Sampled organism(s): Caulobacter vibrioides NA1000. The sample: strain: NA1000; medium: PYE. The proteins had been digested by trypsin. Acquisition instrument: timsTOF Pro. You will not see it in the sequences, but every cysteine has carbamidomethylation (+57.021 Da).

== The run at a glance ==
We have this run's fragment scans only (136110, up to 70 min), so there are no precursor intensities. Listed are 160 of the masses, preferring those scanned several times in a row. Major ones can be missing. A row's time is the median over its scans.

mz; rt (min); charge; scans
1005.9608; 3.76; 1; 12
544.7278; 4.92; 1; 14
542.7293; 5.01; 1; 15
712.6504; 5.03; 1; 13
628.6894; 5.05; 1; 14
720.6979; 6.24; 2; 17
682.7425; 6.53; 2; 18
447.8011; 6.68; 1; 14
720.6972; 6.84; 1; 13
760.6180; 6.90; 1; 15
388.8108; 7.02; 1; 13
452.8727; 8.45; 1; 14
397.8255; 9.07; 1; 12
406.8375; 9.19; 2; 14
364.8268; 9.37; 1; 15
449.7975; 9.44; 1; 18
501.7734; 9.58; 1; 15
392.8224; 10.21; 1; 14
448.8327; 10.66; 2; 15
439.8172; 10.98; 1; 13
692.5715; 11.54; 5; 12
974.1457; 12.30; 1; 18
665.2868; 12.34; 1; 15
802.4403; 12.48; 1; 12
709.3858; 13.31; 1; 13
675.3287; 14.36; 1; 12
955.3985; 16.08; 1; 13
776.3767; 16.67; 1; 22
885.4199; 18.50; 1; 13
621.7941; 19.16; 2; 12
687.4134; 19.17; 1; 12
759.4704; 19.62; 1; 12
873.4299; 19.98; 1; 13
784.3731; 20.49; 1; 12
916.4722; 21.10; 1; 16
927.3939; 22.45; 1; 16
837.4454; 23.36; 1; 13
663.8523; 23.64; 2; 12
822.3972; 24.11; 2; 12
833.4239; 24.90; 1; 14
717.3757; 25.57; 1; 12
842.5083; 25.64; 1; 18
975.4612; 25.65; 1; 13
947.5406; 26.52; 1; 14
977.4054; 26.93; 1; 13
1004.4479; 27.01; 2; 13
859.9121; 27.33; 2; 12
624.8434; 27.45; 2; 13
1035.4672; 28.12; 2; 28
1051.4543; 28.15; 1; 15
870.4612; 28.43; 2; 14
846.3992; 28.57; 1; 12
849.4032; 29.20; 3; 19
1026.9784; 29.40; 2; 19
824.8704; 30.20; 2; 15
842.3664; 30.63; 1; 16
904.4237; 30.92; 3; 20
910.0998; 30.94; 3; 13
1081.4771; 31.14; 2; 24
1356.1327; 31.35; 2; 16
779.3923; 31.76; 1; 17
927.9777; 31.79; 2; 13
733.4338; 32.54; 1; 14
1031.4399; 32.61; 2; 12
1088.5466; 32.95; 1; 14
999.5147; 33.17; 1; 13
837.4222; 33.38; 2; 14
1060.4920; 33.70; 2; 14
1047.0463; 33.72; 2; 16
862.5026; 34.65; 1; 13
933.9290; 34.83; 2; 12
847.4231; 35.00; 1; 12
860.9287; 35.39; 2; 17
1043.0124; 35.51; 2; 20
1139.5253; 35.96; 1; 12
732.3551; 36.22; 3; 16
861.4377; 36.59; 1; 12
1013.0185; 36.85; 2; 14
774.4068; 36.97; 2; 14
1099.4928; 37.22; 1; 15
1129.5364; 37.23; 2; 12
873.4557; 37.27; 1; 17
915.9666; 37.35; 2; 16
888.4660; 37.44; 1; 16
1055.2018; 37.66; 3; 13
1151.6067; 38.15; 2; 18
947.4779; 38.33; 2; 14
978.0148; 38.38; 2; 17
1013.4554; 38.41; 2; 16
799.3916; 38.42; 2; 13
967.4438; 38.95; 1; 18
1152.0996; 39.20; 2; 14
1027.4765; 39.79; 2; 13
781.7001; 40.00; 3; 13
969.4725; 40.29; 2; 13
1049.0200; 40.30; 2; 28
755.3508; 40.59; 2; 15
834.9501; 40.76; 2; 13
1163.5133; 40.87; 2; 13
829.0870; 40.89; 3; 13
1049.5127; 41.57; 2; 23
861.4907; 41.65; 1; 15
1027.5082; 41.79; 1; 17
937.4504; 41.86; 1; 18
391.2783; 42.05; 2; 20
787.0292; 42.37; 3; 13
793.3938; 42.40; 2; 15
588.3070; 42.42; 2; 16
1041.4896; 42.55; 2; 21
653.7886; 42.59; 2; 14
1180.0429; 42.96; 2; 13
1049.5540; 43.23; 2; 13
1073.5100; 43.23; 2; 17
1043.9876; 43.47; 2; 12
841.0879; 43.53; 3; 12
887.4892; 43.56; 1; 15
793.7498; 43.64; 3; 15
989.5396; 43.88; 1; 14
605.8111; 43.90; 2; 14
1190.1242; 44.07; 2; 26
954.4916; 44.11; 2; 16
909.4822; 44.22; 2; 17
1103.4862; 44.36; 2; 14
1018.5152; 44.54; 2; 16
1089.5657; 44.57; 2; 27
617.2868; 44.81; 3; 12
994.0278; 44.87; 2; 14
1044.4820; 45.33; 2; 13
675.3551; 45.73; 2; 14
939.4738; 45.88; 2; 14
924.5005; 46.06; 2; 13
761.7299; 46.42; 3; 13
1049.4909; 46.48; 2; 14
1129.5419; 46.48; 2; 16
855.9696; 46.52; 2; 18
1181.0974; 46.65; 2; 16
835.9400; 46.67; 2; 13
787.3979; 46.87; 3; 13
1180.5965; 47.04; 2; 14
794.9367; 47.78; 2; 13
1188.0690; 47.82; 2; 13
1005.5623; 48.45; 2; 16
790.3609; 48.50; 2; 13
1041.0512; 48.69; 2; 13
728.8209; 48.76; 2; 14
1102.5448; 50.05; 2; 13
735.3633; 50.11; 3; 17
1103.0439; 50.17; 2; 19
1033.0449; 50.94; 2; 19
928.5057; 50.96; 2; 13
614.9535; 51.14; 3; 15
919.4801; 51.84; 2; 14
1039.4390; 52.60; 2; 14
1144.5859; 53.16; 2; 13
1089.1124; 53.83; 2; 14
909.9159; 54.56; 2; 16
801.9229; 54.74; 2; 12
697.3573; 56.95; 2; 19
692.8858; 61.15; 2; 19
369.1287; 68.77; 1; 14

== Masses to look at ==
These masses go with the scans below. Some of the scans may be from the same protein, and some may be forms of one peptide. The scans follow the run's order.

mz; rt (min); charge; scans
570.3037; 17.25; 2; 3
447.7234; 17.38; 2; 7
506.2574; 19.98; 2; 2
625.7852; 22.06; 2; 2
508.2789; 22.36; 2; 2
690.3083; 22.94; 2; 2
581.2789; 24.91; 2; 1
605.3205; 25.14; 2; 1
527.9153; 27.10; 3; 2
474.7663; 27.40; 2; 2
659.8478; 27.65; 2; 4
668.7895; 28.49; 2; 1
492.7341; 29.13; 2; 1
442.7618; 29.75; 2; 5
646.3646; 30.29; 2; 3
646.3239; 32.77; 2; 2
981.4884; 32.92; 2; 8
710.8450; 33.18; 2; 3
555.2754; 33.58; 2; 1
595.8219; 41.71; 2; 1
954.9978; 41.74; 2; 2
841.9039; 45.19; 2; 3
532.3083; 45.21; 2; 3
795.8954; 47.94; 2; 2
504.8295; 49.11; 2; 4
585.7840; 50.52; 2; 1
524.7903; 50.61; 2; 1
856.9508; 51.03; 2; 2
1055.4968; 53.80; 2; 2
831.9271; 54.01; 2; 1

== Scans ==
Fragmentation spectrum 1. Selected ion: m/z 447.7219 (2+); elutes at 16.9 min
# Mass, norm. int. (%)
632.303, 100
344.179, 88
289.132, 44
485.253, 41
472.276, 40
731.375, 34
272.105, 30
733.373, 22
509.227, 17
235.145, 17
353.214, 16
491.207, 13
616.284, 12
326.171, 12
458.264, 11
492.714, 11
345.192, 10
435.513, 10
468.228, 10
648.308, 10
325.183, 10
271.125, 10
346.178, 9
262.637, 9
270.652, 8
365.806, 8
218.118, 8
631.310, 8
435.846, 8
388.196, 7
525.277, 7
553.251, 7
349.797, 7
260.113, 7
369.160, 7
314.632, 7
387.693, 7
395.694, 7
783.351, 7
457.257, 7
Assignment: YVCKPVE - 98%
Assigned peaks: 344.179 y3; 472.276 y4; 632.303 y5; 731.375 y6; 648.308 b5; 326.171 y3-H2O; 235.145 a2; 289.132 internal CK; 388.196 internal VCK; 485.253 internal VCKP

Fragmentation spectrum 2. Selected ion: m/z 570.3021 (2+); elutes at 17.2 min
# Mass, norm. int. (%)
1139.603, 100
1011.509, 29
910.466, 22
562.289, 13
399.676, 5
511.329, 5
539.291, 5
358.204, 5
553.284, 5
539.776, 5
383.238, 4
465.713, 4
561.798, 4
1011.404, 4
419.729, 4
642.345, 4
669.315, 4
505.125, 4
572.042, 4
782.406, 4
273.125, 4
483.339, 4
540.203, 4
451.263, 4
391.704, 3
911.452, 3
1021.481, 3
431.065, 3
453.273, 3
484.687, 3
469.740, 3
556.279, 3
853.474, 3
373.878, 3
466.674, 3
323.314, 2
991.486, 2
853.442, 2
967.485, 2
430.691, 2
Assignment: KTGALTYTER - 99%
Assigned peaks: 669.315 y5; 782.406 y6; 391.704 y6(2+); 853.442 y7; 910.466 y8; 1011.509 y9; 358.204 b4; 453.273 b5-H2O; 561.798 prec-NH3(2+); 1139.603 prec

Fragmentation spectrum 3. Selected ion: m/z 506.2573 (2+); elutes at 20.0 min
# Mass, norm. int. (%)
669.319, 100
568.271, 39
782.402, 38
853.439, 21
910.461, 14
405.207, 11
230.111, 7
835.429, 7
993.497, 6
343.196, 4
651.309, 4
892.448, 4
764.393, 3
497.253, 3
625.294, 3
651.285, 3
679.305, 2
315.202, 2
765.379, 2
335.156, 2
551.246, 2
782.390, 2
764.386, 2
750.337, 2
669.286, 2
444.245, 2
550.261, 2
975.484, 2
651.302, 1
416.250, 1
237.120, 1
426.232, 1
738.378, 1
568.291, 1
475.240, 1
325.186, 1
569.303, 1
Against scan 2, the neutral mass is about 128.09 Da lighter. Recurring here: scan 2's y5, y6, y7 and y8. Moved by the same mass: that scan's b4 to 230.111 (b3 here).
Assignment: TGALTYTER - 99%
Assigned peaks: 405.207 y3; 568.271 y4; 669.319 y5; 782.402 y6; 853.439 y7; 910.461 y8; 230.111 b3; 343.196 b4; 444.245 b5; 550.261 y4-H2O; 551.246 y4-NH3; 651.309 y5-H2O; 764.393 y6-H2O; 765.379 y6-NH3; 835.429 y7-H2O; 892.448 y8-H2O; 325.186 b4-H2O; 426.232 b5-H2O; 315.202 a4; 416.250 a5; 497.253 prec-H2O(2+)

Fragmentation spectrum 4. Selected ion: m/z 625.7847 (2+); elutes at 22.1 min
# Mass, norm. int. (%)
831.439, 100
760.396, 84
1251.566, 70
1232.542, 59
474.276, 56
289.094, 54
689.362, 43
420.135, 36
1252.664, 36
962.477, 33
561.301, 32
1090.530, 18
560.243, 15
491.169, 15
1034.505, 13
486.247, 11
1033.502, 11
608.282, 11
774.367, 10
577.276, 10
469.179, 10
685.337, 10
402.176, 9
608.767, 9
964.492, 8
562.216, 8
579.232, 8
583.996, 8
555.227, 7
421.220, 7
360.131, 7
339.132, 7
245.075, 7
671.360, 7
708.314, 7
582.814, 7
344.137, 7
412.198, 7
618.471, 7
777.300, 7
Assignment: CGAMAAQSPVMK - 99%
Assigned peaks: 474.276 y4; 561.301 y5; 689.362 y6; 760.396 y7; 831.439 y8; 962.477 y9; 1033.502 y10; 1090.530 y11; 289.094 b3; 420.135 b4; 491.169 b5; 562.216 b6; 777.300 b8; 671.360 y6-H2O; 1034.505 y10 isotope

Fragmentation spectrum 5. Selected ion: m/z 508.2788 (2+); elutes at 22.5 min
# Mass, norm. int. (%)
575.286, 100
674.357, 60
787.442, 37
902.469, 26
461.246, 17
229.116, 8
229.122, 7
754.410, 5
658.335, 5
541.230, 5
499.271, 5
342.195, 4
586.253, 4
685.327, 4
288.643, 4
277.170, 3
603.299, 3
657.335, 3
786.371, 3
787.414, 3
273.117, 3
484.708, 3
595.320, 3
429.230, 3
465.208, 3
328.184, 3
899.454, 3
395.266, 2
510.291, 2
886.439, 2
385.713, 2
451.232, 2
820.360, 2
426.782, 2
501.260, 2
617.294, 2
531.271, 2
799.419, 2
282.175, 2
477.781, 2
Assignment: LDIVNGQTR - 99%
Assigned peaks: 461.246 y4; 575.286 y5; 674.357 y6; 787.442 y7; 902.469 y8; 229.116 b2; 657.335 y6-NH3; 385.713 y7-NH3(2+); 499.271 prec-H2O(2+); 328.184 internal DIV

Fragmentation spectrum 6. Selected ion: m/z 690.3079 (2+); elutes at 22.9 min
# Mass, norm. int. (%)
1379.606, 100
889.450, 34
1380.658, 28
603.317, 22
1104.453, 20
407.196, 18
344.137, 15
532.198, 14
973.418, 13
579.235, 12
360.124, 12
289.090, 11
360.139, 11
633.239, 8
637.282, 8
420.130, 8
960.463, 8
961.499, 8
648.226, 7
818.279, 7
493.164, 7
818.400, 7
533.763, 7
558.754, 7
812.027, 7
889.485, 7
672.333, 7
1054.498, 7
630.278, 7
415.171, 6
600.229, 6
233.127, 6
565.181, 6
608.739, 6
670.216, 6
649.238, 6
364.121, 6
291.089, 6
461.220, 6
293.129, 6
Against scan 4, this peptide measures about 129.05 Da heavier. The peaks in common include scan 4's b3 and b4. Moved by the same mass: scan 4's y4 to 603.317 (y5 here), y6 to 818.400 (y7 here), y7 to 889.450 (y8 here).
Assignment: CGAMAAQSPVMKE - 99%
Assigned peaks: 407.196 y3; 603.317 y5; 818.400 y7; 889.450 y8; 960.463 y9; 289.090 b3; 420.130 b4; 973.418 b10; 1104.453 b11; 672.333 y6-H2O; 1379.606 prec

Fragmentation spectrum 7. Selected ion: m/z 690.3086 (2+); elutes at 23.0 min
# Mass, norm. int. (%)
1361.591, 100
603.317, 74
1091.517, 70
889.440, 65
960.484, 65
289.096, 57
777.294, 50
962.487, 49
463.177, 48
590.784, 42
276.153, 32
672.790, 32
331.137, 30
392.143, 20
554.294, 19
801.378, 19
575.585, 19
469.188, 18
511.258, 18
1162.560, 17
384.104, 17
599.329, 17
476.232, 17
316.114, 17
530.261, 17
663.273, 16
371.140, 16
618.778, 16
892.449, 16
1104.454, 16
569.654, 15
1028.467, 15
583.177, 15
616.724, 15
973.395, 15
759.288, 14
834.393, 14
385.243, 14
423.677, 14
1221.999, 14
The same precursor as scan 6 and at about the same time. The peaks in common include scan 6's b3, b11, y5, y8 and y9.
Assignment: CGAMAAQSPVMKE - 99%
Assigned peaks: 276.153 y2; 603.317 y5; 889.440 y8; 960.484 y9; 1091.517 y10; 1162.560 y11; 289.096 b3; 777.294 b8; 1104.454 b11; 801.378 y7-NH3; 759.288 b8-H2O

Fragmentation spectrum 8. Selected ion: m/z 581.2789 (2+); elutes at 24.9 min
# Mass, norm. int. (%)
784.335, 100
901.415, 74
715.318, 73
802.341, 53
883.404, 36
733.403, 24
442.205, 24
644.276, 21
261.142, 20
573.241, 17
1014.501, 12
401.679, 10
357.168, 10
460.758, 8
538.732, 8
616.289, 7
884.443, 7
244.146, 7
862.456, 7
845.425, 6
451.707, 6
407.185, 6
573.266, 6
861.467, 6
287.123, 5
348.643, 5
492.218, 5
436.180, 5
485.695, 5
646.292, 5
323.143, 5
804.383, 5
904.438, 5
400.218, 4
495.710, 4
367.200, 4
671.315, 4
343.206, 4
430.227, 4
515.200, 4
Assignment: HSGYAGAASVIE - 99%
Assigned peaks: 261.142 y2; 573.241 b6; 287.123 b6(2+); 644.276 b7; 715.318 b8; 802.341 b9; 401.679 b9(2+); 901.415 b10; 1014.501 b11; 784.335 b9-H2O; 883.404 b10-H2O; 442.205 b10-H2O(2+)

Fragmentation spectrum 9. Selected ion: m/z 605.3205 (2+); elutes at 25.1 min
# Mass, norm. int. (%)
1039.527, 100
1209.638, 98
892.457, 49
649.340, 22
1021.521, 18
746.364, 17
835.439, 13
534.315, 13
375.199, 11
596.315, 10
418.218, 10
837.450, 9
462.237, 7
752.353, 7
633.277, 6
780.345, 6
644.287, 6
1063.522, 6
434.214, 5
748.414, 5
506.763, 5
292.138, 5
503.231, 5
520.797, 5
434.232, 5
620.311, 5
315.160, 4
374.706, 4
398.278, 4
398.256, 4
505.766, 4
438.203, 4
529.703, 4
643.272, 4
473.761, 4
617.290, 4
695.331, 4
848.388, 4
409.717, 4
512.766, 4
Assignment: GLFGSVDHHLK - 99%
Assigned peaks: 534.315 y4; 649.340 y5; 748.414 y6; 374.706 y6(2+); 835.439 y7; 418.218 y7(2+); 892.457 y8; 1039.527 y9; 375.199 b4; 462.237 b5; 1063.522 b10; 409.717 y7-NH3(2+); 1021.521 y9-H2O; 596.315 prec-H2O(2+); 1209.638 prec; 503.231 internal DHHL

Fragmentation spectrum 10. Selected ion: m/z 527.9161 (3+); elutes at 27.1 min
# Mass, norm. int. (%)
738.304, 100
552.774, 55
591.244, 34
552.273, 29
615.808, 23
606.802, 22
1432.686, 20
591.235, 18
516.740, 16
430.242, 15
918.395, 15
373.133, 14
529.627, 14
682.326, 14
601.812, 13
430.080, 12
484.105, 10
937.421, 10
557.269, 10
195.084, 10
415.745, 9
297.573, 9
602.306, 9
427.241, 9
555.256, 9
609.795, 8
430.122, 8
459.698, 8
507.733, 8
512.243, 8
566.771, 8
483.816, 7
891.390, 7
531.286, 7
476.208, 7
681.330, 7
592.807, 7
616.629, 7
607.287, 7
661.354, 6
Assignment: QEDPKAEHPVVMAM - 70%
Assigned peaks: 373.133 b3; 516.740 b9(2+); 615.808 b11(2+); 681.330 b12(2+); 1432.686 b13; 918.395 b8-NH3; 459.698 b8-NH3(2+); 507.733 b9-H2O(2+); 557.269 b10-H2O(2+); 606.802 b11-H2O(2+)

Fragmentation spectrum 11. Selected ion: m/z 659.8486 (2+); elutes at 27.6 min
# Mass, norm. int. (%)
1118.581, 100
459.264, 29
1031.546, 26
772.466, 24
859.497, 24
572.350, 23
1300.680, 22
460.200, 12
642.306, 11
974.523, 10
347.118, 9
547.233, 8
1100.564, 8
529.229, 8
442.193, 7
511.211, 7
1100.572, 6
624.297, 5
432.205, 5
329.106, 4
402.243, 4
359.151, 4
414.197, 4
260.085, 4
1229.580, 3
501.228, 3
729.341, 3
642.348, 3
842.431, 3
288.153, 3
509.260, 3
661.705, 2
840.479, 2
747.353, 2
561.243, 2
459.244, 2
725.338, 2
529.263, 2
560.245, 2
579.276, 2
Assignment: TVSGDSISLGQVR - 99%
Assigned peaks: 402.243 y3; 459.264 y4; 572.350 y5; 772.466 y7; 859.497 y8; 974.523 y9; 1031.546 y10; 1118.581 y11; 288.153 b3; 460.200 b5; 547.233 b6; 747.353 b8; 642.348 y6-NH3; 1100.572 y11-H2O; 442.193 b5-H2O; 529.229 b6-H2O; 642.306 b7-H2O; 729.341 b8-H2O; 842.431 b9-H2O; 432.205 a5; 260.085 internal SGD; 347.118 internal SGDS

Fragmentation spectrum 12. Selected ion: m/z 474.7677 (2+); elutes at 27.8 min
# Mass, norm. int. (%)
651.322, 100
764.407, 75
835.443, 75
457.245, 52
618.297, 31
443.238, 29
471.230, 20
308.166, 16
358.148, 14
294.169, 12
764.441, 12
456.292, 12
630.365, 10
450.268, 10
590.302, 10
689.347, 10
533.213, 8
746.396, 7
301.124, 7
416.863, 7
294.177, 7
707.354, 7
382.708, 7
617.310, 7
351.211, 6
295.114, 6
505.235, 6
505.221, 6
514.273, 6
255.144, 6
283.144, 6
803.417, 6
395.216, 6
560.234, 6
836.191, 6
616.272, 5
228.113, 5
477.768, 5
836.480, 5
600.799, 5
Assignment: LAIGHYFK - 99%
Assigned peaks: 294.177 y2; 457.245 y3; 651.322 y5; 764.407 y6; 382.708 y6(2+); 835.443 y7; 358.148 internal GHY; 471.230 internal IGHY; 505.221 internal GHYF

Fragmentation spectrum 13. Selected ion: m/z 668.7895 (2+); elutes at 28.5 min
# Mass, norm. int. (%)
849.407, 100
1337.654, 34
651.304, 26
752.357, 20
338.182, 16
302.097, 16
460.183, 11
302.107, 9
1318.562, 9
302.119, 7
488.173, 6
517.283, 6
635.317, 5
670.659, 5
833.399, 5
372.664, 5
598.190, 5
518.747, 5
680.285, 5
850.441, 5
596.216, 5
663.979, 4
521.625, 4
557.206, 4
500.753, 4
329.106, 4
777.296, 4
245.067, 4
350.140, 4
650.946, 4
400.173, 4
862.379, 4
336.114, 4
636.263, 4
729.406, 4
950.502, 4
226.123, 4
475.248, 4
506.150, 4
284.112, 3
Assignment: GEDWPTPTDYR - 99%
Assigned peaks: 338.182 y2; 651.304 y5; 752.357 y6; 849.407 y7; 302.097 b3; 488.173 b4; 460.183 a4

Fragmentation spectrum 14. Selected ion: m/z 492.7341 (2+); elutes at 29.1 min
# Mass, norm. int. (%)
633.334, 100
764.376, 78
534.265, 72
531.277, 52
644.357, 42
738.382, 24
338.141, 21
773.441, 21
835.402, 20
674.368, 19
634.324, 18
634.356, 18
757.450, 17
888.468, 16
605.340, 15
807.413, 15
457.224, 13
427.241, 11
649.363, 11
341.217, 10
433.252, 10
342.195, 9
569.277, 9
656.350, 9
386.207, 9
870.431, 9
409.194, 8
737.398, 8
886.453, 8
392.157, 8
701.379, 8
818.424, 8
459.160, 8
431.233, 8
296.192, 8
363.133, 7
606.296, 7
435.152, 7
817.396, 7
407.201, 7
Assignment: AEHPVVMAM - 99%
Assigned peaks: 457.224 y8(2+); 338.141 b3; 534.265 b5; 633.334 b6; 764.376 b7; 835.402 b8; 817.396 b8-H2O; 605.340 a6; 807.413 a8; 433.252 internal HPVV

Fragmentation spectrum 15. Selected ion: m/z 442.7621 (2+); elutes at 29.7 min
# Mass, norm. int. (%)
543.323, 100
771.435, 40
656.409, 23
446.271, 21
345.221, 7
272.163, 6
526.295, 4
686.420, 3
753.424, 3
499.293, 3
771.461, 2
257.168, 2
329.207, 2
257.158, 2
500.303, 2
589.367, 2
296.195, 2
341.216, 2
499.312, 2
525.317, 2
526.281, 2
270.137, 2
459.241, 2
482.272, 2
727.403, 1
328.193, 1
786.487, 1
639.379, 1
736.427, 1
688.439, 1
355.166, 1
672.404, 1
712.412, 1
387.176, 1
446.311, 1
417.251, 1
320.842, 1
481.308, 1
Assignment: IDLPTAVR - 99%
Assigned peaks: 345.221 y3; 446.271 y4; 543.323 y5; 272.163 y5(2+); 656.409 y6; 771.435 y7; 257.158 y2-NH3; 525.317 y5-H2O; 526.295 y5-NH3; 639.379 y6-NH3; 753.424 y7-H2O

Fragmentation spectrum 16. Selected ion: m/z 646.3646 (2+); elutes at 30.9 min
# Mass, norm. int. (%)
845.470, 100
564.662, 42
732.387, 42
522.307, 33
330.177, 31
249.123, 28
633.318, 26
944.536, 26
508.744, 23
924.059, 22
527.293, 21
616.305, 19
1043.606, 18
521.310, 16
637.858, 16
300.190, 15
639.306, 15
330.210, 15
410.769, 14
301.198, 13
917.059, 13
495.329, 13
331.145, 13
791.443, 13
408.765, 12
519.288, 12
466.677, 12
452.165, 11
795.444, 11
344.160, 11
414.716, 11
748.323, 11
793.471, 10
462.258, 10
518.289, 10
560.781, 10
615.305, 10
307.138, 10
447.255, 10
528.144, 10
Assignment: FTVVDTLLRID - 55%
Assigned peaks: 845.470 y7; 944.536 y8; 1043.606 y9; 522.307 y9(2+); 249.123 b2; 447.255 b4; 330.177 b3-H2O; 300.190 internal TVV

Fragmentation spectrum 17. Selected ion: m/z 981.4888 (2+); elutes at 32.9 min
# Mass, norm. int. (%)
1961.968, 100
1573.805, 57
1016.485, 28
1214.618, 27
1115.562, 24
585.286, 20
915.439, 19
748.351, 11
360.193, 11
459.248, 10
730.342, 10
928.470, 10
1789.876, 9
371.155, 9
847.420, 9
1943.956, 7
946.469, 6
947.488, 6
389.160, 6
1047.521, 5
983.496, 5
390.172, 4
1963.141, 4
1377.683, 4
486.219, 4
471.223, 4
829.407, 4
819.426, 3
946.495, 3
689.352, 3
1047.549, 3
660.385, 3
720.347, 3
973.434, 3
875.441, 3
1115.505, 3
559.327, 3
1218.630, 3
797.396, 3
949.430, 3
Assignment: TASEPVYVVTPEEAAAAEK - 99%
Assigned peaks: 689.352 y7; 915.439 y9; 1016.485 y10; 1115.562 y11; 1214.618 y12; 1377.683 y13; 1573.805 y15; 1789.876 y17; 389.160 b4; 486.219 b5; 585.286 b6; 748.351 b7; 847.420 b8; 946.495 b9; 1047.549 b10; 371.155 b4-H2O; 730.342 b7-H2O; 829.407 b8-H2O; 928.470 b9-H2O; 819.426 a8; 1961.968 prec; 360.193 internal PVY

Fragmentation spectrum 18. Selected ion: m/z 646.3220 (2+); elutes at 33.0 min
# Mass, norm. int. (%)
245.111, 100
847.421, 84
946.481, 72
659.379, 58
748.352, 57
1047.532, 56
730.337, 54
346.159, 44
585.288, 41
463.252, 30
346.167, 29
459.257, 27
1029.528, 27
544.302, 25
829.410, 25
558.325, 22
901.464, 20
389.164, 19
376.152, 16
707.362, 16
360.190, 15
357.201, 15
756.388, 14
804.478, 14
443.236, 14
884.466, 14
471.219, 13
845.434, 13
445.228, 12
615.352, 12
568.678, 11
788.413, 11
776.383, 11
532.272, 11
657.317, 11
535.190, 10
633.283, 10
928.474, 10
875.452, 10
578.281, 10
Against scan 17, the neutral mass is about 670.33 Da lighter. Recurring here: that scan's b4, b6, b7, b8, b9 and b10. Shifted by that mass: scan 17's y9 to 245.111 (y2 here), y10 to 346.159 (y3 here), y11 to 445.228 (y4 here), y13 to 707.362 (y6 here).
Assignment: TASEPVYVVTPE - 99%
Assigned peaks: 245.111 y2; 346.159 y3; 445.228 y4; 544.302 y5; 707.362 y6; 389.164 b4; 585.288 b6; 748.352 b7; 847.421 b8; 946.481 b9; 1047.532 b10; 788.413 y7-H2O; 730.337 b7-H2O; 829.410 b8-H2O; 928.474 b9-H2O; 1029.528 b10-H2O; 360.190 internal PVY; 459.257 internal PVYV; 463.252 internal YVVT; 558.325 internal PVYVV; 659.379 internal PVYVVT

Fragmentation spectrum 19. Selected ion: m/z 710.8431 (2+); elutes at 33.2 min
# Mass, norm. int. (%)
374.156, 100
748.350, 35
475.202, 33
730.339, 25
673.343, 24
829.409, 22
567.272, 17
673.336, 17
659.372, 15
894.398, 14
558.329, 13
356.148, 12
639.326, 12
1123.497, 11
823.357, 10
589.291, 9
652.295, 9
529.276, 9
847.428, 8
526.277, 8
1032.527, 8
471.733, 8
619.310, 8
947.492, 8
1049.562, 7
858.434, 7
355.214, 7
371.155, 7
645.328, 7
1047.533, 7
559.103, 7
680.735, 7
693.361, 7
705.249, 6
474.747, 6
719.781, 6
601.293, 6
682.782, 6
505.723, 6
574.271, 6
Relative to scan 18, this peptide measures about 129.04 Da heavier. Recurring here: scan 18's b7, b8 and b10. Shifted by that mass: that scan's y2 to 374.156 (y3 here), y3 to 475.202 (y4 here), y4 to 574.271 (y5 here), y5 to 673.343 (y6 here).
Assignment: TASEPVYVVTPEE - 90%
Assigned peaks: 374.156 y3; 475.202 y4; 574.271 y5; 673.343 y6; 1032.527 y9; 748.350 b7; 847.428 b8; 1047.533 b10; 356.148 y3-H2O; 371.155 b4-H2O; 567.272 b6-H2O; 730.339 b7-H2O; 829.409 b8-H2O; 558.329 internal PVYVV; 659.372 internal PVYVVT

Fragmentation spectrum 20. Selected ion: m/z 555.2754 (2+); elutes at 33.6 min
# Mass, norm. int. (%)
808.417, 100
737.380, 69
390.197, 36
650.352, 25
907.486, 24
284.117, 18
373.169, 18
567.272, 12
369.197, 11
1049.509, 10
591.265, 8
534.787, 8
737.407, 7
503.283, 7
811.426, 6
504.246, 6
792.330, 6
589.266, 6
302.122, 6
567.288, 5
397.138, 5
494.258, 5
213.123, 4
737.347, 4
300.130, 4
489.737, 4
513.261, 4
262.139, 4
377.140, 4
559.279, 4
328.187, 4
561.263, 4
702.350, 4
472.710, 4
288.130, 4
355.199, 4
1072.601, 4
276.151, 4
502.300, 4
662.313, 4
Assignment: DSVASFLQDK - 99%
Assigned peaks: 262.139 y2; 390.197 y3; 503.283 y4; 650.352 y5; 737.380 y6; 369.197 y6(2+); 808.417 y7; 907.486 y8; 373.169 b4; 589.266 b6-H2O; 702.350 b7-H2O; 504.246 internal FLQD

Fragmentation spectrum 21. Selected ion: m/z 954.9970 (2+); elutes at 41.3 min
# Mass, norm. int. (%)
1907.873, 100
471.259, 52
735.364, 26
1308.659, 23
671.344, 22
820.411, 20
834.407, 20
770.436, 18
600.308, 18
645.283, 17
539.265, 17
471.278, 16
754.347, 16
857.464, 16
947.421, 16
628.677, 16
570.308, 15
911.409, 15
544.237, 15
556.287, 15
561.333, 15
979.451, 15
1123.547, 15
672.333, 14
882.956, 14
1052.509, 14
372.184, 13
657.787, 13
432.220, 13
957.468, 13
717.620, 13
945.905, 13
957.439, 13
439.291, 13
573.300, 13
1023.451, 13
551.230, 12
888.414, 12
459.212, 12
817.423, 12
Assignment: GIVGGSTTIAFAYAEPQAR - 90%
Assigned peaks: 600.308 y5; 671.344 y6; 834.407 y7; 1052.509 y9; 1123.547 y10; 820.411 y16(2+); 471.259 b6; 857.464 b10; 888.414 y8-NH3

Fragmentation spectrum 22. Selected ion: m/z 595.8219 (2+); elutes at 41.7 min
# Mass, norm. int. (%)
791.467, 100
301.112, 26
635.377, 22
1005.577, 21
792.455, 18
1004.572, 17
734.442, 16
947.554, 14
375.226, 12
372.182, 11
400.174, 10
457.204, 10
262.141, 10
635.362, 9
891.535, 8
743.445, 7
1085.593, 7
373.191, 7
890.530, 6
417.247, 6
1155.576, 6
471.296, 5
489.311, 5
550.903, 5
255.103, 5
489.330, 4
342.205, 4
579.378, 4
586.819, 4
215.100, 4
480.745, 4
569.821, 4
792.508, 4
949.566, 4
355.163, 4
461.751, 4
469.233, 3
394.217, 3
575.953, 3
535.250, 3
Assignment: DAGGVGVFIIDK - 99%
Assigned peaks: 262.141 y2; 375.226 y3; 635.377 y5; 734.442 y6; 791.467 y7; 890.530 y8; 947.554 y9; 1004.572 y10; 301.112 b4; 457.204 b6; 586.819 prec-H2O(2+); 342.205 internal IID; 417.247 internal GVFI

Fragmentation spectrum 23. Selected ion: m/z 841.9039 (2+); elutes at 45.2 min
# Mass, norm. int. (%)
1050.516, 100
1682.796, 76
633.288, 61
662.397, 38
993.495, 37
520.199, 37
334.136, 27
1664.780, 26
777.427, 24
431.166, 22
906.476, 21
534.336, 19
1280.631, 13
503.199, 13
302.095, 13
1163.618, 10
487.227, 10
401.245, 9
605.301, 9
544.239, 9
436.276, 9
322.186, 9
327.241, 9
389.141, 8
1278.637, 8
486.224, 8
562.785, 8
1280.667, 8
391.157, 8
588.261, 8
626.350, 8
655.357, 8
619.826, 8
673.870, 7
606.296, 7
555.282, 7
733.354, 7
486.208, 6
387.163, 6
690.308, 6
Assignment: AFDADLGSEDGAVLFR - 99%
Assigned peaks: 322.186 y2; 534.336 y4; 662.397 y6; 777.427 y7; 906.476 y8; 993.495 y9; 1050.516 y10; 1163.618 y11; 1278.637 y12; 334.136 b3; 520.199 b5; 633.288 b6; 690.308 b7; 387.163 b4-H2O; 1682.796 prec

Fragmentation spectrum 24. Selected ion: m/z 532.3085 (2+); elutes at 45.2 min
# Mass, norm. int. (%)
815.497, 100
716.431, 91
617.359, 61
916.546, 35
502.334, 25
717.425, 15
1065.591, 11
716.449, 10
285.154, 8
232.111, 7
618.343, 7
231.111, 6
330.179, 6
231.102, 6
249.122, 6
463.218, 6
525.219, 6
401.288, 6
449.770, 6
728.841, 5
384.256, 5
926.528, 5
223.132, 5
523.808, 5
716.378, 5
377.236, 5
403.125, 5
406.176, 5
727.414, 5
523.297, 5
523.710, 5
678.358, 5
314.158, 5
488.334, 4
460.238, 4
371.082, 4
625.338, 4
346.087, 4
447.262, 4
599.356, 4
Assignment: FTVVDTLLR - 99%
Assigned peaks: 401.288 y3; 502.334 y4; 617.359 y5; 716.431 y6; 815.497 y7; 916.546 y8; 249.122 b2; 447.262 b4; 384.256 y3-NH3; 599.356 y5-H2O; 449.770 y8-H2O(2+); 231.111 b2-H2O; 330.179 b3-H2O; 523.297 prec-H2O(2+)

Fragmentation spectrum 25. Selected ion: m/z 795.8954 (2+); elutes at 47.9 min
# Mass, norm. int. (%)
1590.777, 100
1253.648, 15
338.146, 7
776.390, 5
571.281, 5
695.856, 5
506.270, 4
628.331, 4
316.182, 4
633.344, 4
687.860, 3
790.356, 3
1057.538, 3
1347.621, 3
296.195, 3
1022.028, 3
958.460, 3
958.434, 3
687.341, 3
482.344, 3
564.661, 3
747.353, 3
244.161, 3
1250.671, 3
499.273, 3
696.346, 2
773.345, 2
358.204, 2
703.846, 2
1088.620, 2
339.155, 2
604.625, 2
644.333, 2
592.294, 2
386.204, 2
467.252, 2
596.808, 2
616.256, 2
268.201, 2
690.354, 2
Assignment: AEHPVVMAMSFFPK - 90%
Assigned peaks: 958.460 y8; 1057.538 y9; 1253.648 y11; 695.856 y12(2+); 338.146 b3; 633.344 b6; 1347.621 b12; 687.341 y12-NH3(2+)

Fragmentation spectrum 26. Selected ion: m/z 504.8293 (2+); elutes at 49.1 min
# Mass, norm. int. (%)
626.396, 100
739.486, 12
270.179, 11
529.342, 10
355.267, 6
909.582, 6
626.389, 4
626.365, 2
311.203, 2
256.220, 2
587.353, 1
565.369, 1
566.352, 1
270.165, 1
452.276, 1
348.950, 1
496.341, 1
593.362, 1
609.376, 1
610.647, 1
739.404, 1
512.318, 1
Assignment: VGLLPGALLR - 90%
Assigned peaks: 529.342 y5; 626.396 y6; 739.486 y7; 909.582 y9; 270.179 b3; 512.318 y5-NH3; 609.376 y6-NH3

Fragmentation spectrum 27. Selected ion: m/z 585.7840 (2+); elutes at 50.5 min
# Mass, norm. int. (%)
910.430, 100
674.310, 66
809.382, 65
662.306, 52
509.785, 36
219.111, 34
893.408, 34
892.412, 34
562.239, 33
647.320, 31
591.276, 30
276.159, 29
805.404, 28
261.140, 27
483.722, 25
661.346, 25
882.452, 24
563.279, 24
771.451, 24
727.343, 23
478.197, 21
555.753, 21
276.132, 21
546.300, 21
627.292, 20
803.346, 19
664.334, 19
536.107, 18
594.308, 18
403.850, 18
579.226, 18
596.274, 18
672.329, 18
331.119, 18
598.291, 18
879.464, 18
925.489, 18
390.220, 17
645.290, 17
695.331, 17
Assignment: AFLGSGEFTLE - 98%
Assigned peaks: 261.140 y2; 695.331 y6; 219.111 b2; 662.306 b7; 809.382 b8; 910.430 b9; 892.412 b9-H2O; 893.408 b9-H2O isotope

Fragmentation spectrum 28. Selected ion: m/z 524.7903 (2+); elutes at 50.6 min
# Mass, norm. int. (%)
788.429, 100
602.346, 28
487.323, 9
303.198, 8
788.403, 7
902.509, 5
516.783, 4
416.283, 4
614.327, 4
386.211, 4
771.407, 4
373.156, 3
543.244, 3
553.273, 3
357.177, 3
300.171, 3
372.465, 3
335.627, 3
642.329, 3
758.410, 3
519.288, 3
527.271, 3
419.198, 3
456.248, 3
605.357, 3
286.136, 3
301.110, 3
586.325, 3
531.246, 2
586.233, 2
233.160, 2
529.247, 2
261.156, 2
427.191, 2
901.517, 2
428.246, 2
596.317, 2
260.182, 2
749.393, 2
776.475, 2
Assignment: FIWDALGVK - 99%
Assigned peaks: 303.198 y3; 416.283 y4; 487.323 y5; 602.346 y6; 788.429 y7; 901.517 y8; 261.156 b2; 771.407 y7-NH3; 386.211 y7-NH3(2+); 233.160 a2; 357.177 internal DALG

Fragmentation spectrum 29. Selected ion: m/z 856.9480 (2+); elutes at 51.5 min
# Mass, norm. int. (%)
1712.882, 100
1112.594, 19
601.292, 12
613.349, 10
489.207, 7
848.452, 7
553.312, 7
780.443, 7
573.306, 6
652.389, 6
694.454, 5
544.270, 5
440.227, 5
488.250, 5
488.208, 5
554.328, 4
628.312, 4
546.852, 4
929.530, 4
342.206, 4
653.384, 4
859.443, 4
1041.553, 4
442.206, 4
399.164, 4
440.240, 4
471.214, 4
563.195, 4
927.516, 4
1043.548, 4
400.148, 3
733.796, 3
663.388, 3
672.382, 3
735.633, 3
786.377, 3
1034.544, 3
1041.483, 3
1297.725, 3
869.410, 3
Assignment: (-17.03)-QFGTAIANFQVLQHR - 99%
Assigned peaks: 440.240 y3; 553.312 y4; 652.389 y5; 780.443 y6; 927.516 y7; 1041.553 y8; 1112.594 y9; 613.349 y10(2+); 488.208 b5; 601.292 b6; 786.377 b8; 399.164 b4-H2O; 400.148 b4-NH3; 573.306 a6; 1712.882 prec

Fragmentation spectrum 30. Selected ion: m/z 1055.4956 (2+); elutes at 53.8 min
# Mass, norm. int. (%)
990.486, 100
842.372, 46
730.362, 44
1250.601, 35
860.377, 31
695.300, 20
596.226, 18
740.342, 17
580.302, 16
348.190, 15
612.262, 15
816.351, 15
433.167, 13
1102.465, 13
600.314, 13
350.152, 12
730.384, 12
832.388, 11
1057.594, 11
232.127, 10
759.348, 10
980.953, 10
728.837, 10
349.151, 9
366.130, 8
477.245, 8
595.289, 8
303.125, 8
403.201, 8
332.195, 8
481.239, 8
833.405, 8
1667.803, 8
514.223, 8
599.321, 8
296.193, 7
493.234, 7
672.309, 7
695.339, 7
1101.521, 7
Assignment: VYSDFTFPYPYPVSQSVN - 90%
Assigned peaks: 232.127 y2; 730.362 y7; 990.486 y9; 1250.601 y11; 612.262 b5; 860.377 b7; 695.300 b6-H2O; 842.372 b7-H2O; 1102.465 b9-H2O; 366.130 internal YSD

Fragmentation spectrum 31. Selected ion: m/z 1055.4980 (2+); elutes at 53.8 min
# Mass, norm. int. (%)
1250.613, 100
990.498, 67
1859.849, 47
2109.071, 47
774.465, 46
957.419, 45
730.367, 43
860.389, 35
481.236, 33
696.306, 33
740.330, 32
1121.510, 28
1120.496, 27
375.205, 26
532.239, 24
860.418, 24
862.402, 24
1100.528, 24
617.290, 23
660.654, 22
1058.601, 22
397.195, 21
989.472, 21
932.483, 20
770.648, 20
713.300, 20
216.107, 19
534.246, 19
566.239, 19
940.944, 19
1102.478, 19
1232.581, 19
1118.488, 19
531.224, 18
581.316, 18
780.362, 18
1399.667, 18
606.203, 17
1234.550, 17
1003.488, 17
Same precursor as scan 30 and at about the same time. Shared peaks include scan 30's b7, y7, y9 and y11.
Assignment: VYSDFTFPYPYPVSQSVN - 85%
Assigned peaks: 534.246 y5; 730.367 y7; 990.498 y9; 1250.613 y11; 713.300 b6; 860.389 b7; 957.419 b8; 1120.496 b9; 1232.581 y11-H2O; 1102.478 b9-H2O

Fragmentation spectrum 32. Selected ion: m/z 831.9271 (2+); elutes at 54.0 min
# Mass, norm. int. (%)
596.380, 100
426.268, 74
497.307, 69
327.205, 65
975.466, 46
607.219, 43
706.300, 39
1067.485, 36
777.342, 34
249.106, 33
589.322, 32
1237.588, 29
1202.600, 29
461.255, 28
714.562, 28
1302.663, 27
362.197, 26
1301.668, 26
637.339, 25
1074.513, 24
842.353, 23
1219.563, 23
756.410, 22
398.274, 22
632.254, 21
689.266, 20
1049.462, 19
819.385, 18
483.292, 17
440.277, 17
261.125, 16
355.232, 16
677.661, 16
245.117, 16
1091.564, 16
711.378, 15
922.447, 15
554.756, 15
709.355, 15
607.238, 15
Assignment: GVAVVGICNGFQVLTE - 99%
Assigned peaks: 249.106 y2; 362.197 y3; 461.255 y4; 589.322 y5; 1067.485 y9; 1237.588 y11; 327.205 b4; 426.268 b5; 483.292 b6; 596.380 b7; 756.410 b8; 1202.600 b12; 1301.668 b13; 1049.462 y9-H2O; 1219.563 y11-H2O; 398.274 a5; 1302.663 b13 isotope

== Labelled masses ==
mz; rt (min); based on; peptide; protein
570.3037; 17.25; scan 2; KTGALTYTER; Membrane alanine aminopeptidase (A0A0H3C5Y0)
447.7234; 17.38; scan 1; YVCKPVE; purQ
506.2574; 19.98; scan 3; TGALTYTER; Membrane alanine aminopeptidase (A0A0H3C5Y0)
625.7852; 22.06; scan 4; CGAMAAQSPVMK; purQ
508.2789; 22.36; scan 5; LDIVNGQTR; purQ
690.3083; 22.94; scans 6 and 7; CGAMAAQSPVMKE; purQ
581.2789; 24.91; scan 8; HSGYAGAASVIE; Acyl-CoA dehydrogenase, short-chain specific (A0A0H3C7X5)
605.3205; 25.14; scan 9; GLFGSVDHHLK; Acyl-CoA dehydrogenase, short-chain specific (A0A0H3C7X5)
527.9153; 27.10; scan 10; QEDPKAEHPVVMAM (uncertain); Membrane alanine aminopeptidase (A0A0H3C5Y0), if the peptide is right
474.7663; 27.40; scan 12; LAIGHYFK; Acyl-CoA dehydrogenase, short-chain specific (A0A0H3C7X5)
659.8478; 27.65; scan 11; TVSGDSISLGQVR; Membrane alanine aminopeptidase (A0A0H3C5Y0)
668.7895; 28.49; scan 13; GEDWPTPTDYR; Membrane alanine aminopeptidase (A0A0H3C5Y0)
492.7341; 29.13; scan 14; AEHPVVMAM; Membrane alanine aminopeptidase (A0A0H3C5Y0)
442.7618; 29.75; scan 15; IDLPTAVR; Membrane alanine aminopeptidase (A0A0H3C5Y0)
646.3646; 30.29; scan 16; FTVVDTLLRID (uncertain); Membrane alanine aminopeptidase (A0A0H3C5Y0), if the peptide is right
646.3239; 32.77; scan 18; TASEPVYVVTPE; Membrane alanine aminopeptidase (A0A0H3C5Y0)
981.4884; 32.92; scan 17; TASEPVYVVTPEEAAAAEK; Membrane alanine aminopeptidase (A0A0H3C5Y0)
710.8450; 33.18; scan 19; TASEPVYVVTPEE; Membrane alanine aminopeptidase (A0A0H3C5Y0)
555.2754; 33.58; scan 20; DSVASFLQDK; Acyl-CoA dehydrogenase, short-chain specific (A0A0H3C7X5)
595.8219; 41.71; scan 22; DAGGVGVFIIDK; Acyl-CoA dehydrogenase, short-chain specific (A0A0H3C7X5)
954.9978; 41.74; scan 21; GIVGGSTTIAFAYAEPQAR; Acyl-CoA dehydrogenase, short-chain specific (A0A0H3C7X5)
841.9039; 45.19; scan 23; AFDADLGSEDGAVLFR; purQ
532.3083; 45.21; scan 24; FTVVDTLLR; Membrane alanine aminopeptidase (A0A0H3C5Y0)
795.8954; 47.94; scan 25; AEHPVVMAMSFFPK; Membrane alanine aminopeptidase (A0A0H3C5Y0)
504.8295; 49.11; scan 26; VGLLPGALLR; purQ
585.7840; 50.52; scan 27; AFLGSGEFTLE; Membrane alanine aminopeptidase (A0A0H3C5Y0)
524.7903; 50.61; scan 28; FIWDALGVK; Membrane alanine aminopeptidase (A0A0H3C5Y0)
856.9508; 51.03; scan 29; (-17.03)-QFGTAIANFQVLQHR; Acyl-CoA dehydrogenase, short-chain specific (A0A0H3C7X5)
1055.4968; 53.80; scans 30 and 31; VYSDFTFPYPYPVSQSVN; Membrane alanine aminopeptidase (A0A0H3C5Y0)
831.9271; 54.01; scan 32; GVAVVGICNGFQVLTE; purQ

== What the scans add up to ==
- Scans 1, 4, 5, 6, 7, 23, 26 and 32: 7 peptides of Phosphoribosylformylglycinamidine synthase subunit PurQ (purQ, Q9A5F3). These scans cover residues 60-72, 80-105, 111-126 and 199-214 of its 220 residues.
- Scans 2, 3, 11, 13, 14, 15, 17, 18, 19, 24, 25, 27, 28, 30 and 31: 14 peptides of Membrane alanine aminopeptidase (CCNA_01202, A0A0H3C5Y0). These scans cover residues 46-56, 124-136, 163-179, 243-253, 295-313, 340-348, 354-367, 387-404 and 427-436 of its 807 residues. Scans 10 and 16 may belong here too.
- Scans 8, 9, 12, 20, 21, 22 and 29: 7 peptides of Acyl-CoA dehydrogenase, short-chain specific (CCNA_01369, A0A0H3C7X5). These scans cover residues 14-23, 101-131, 178-189, 266-280, 344-351 and 358-368 of its 379 residues.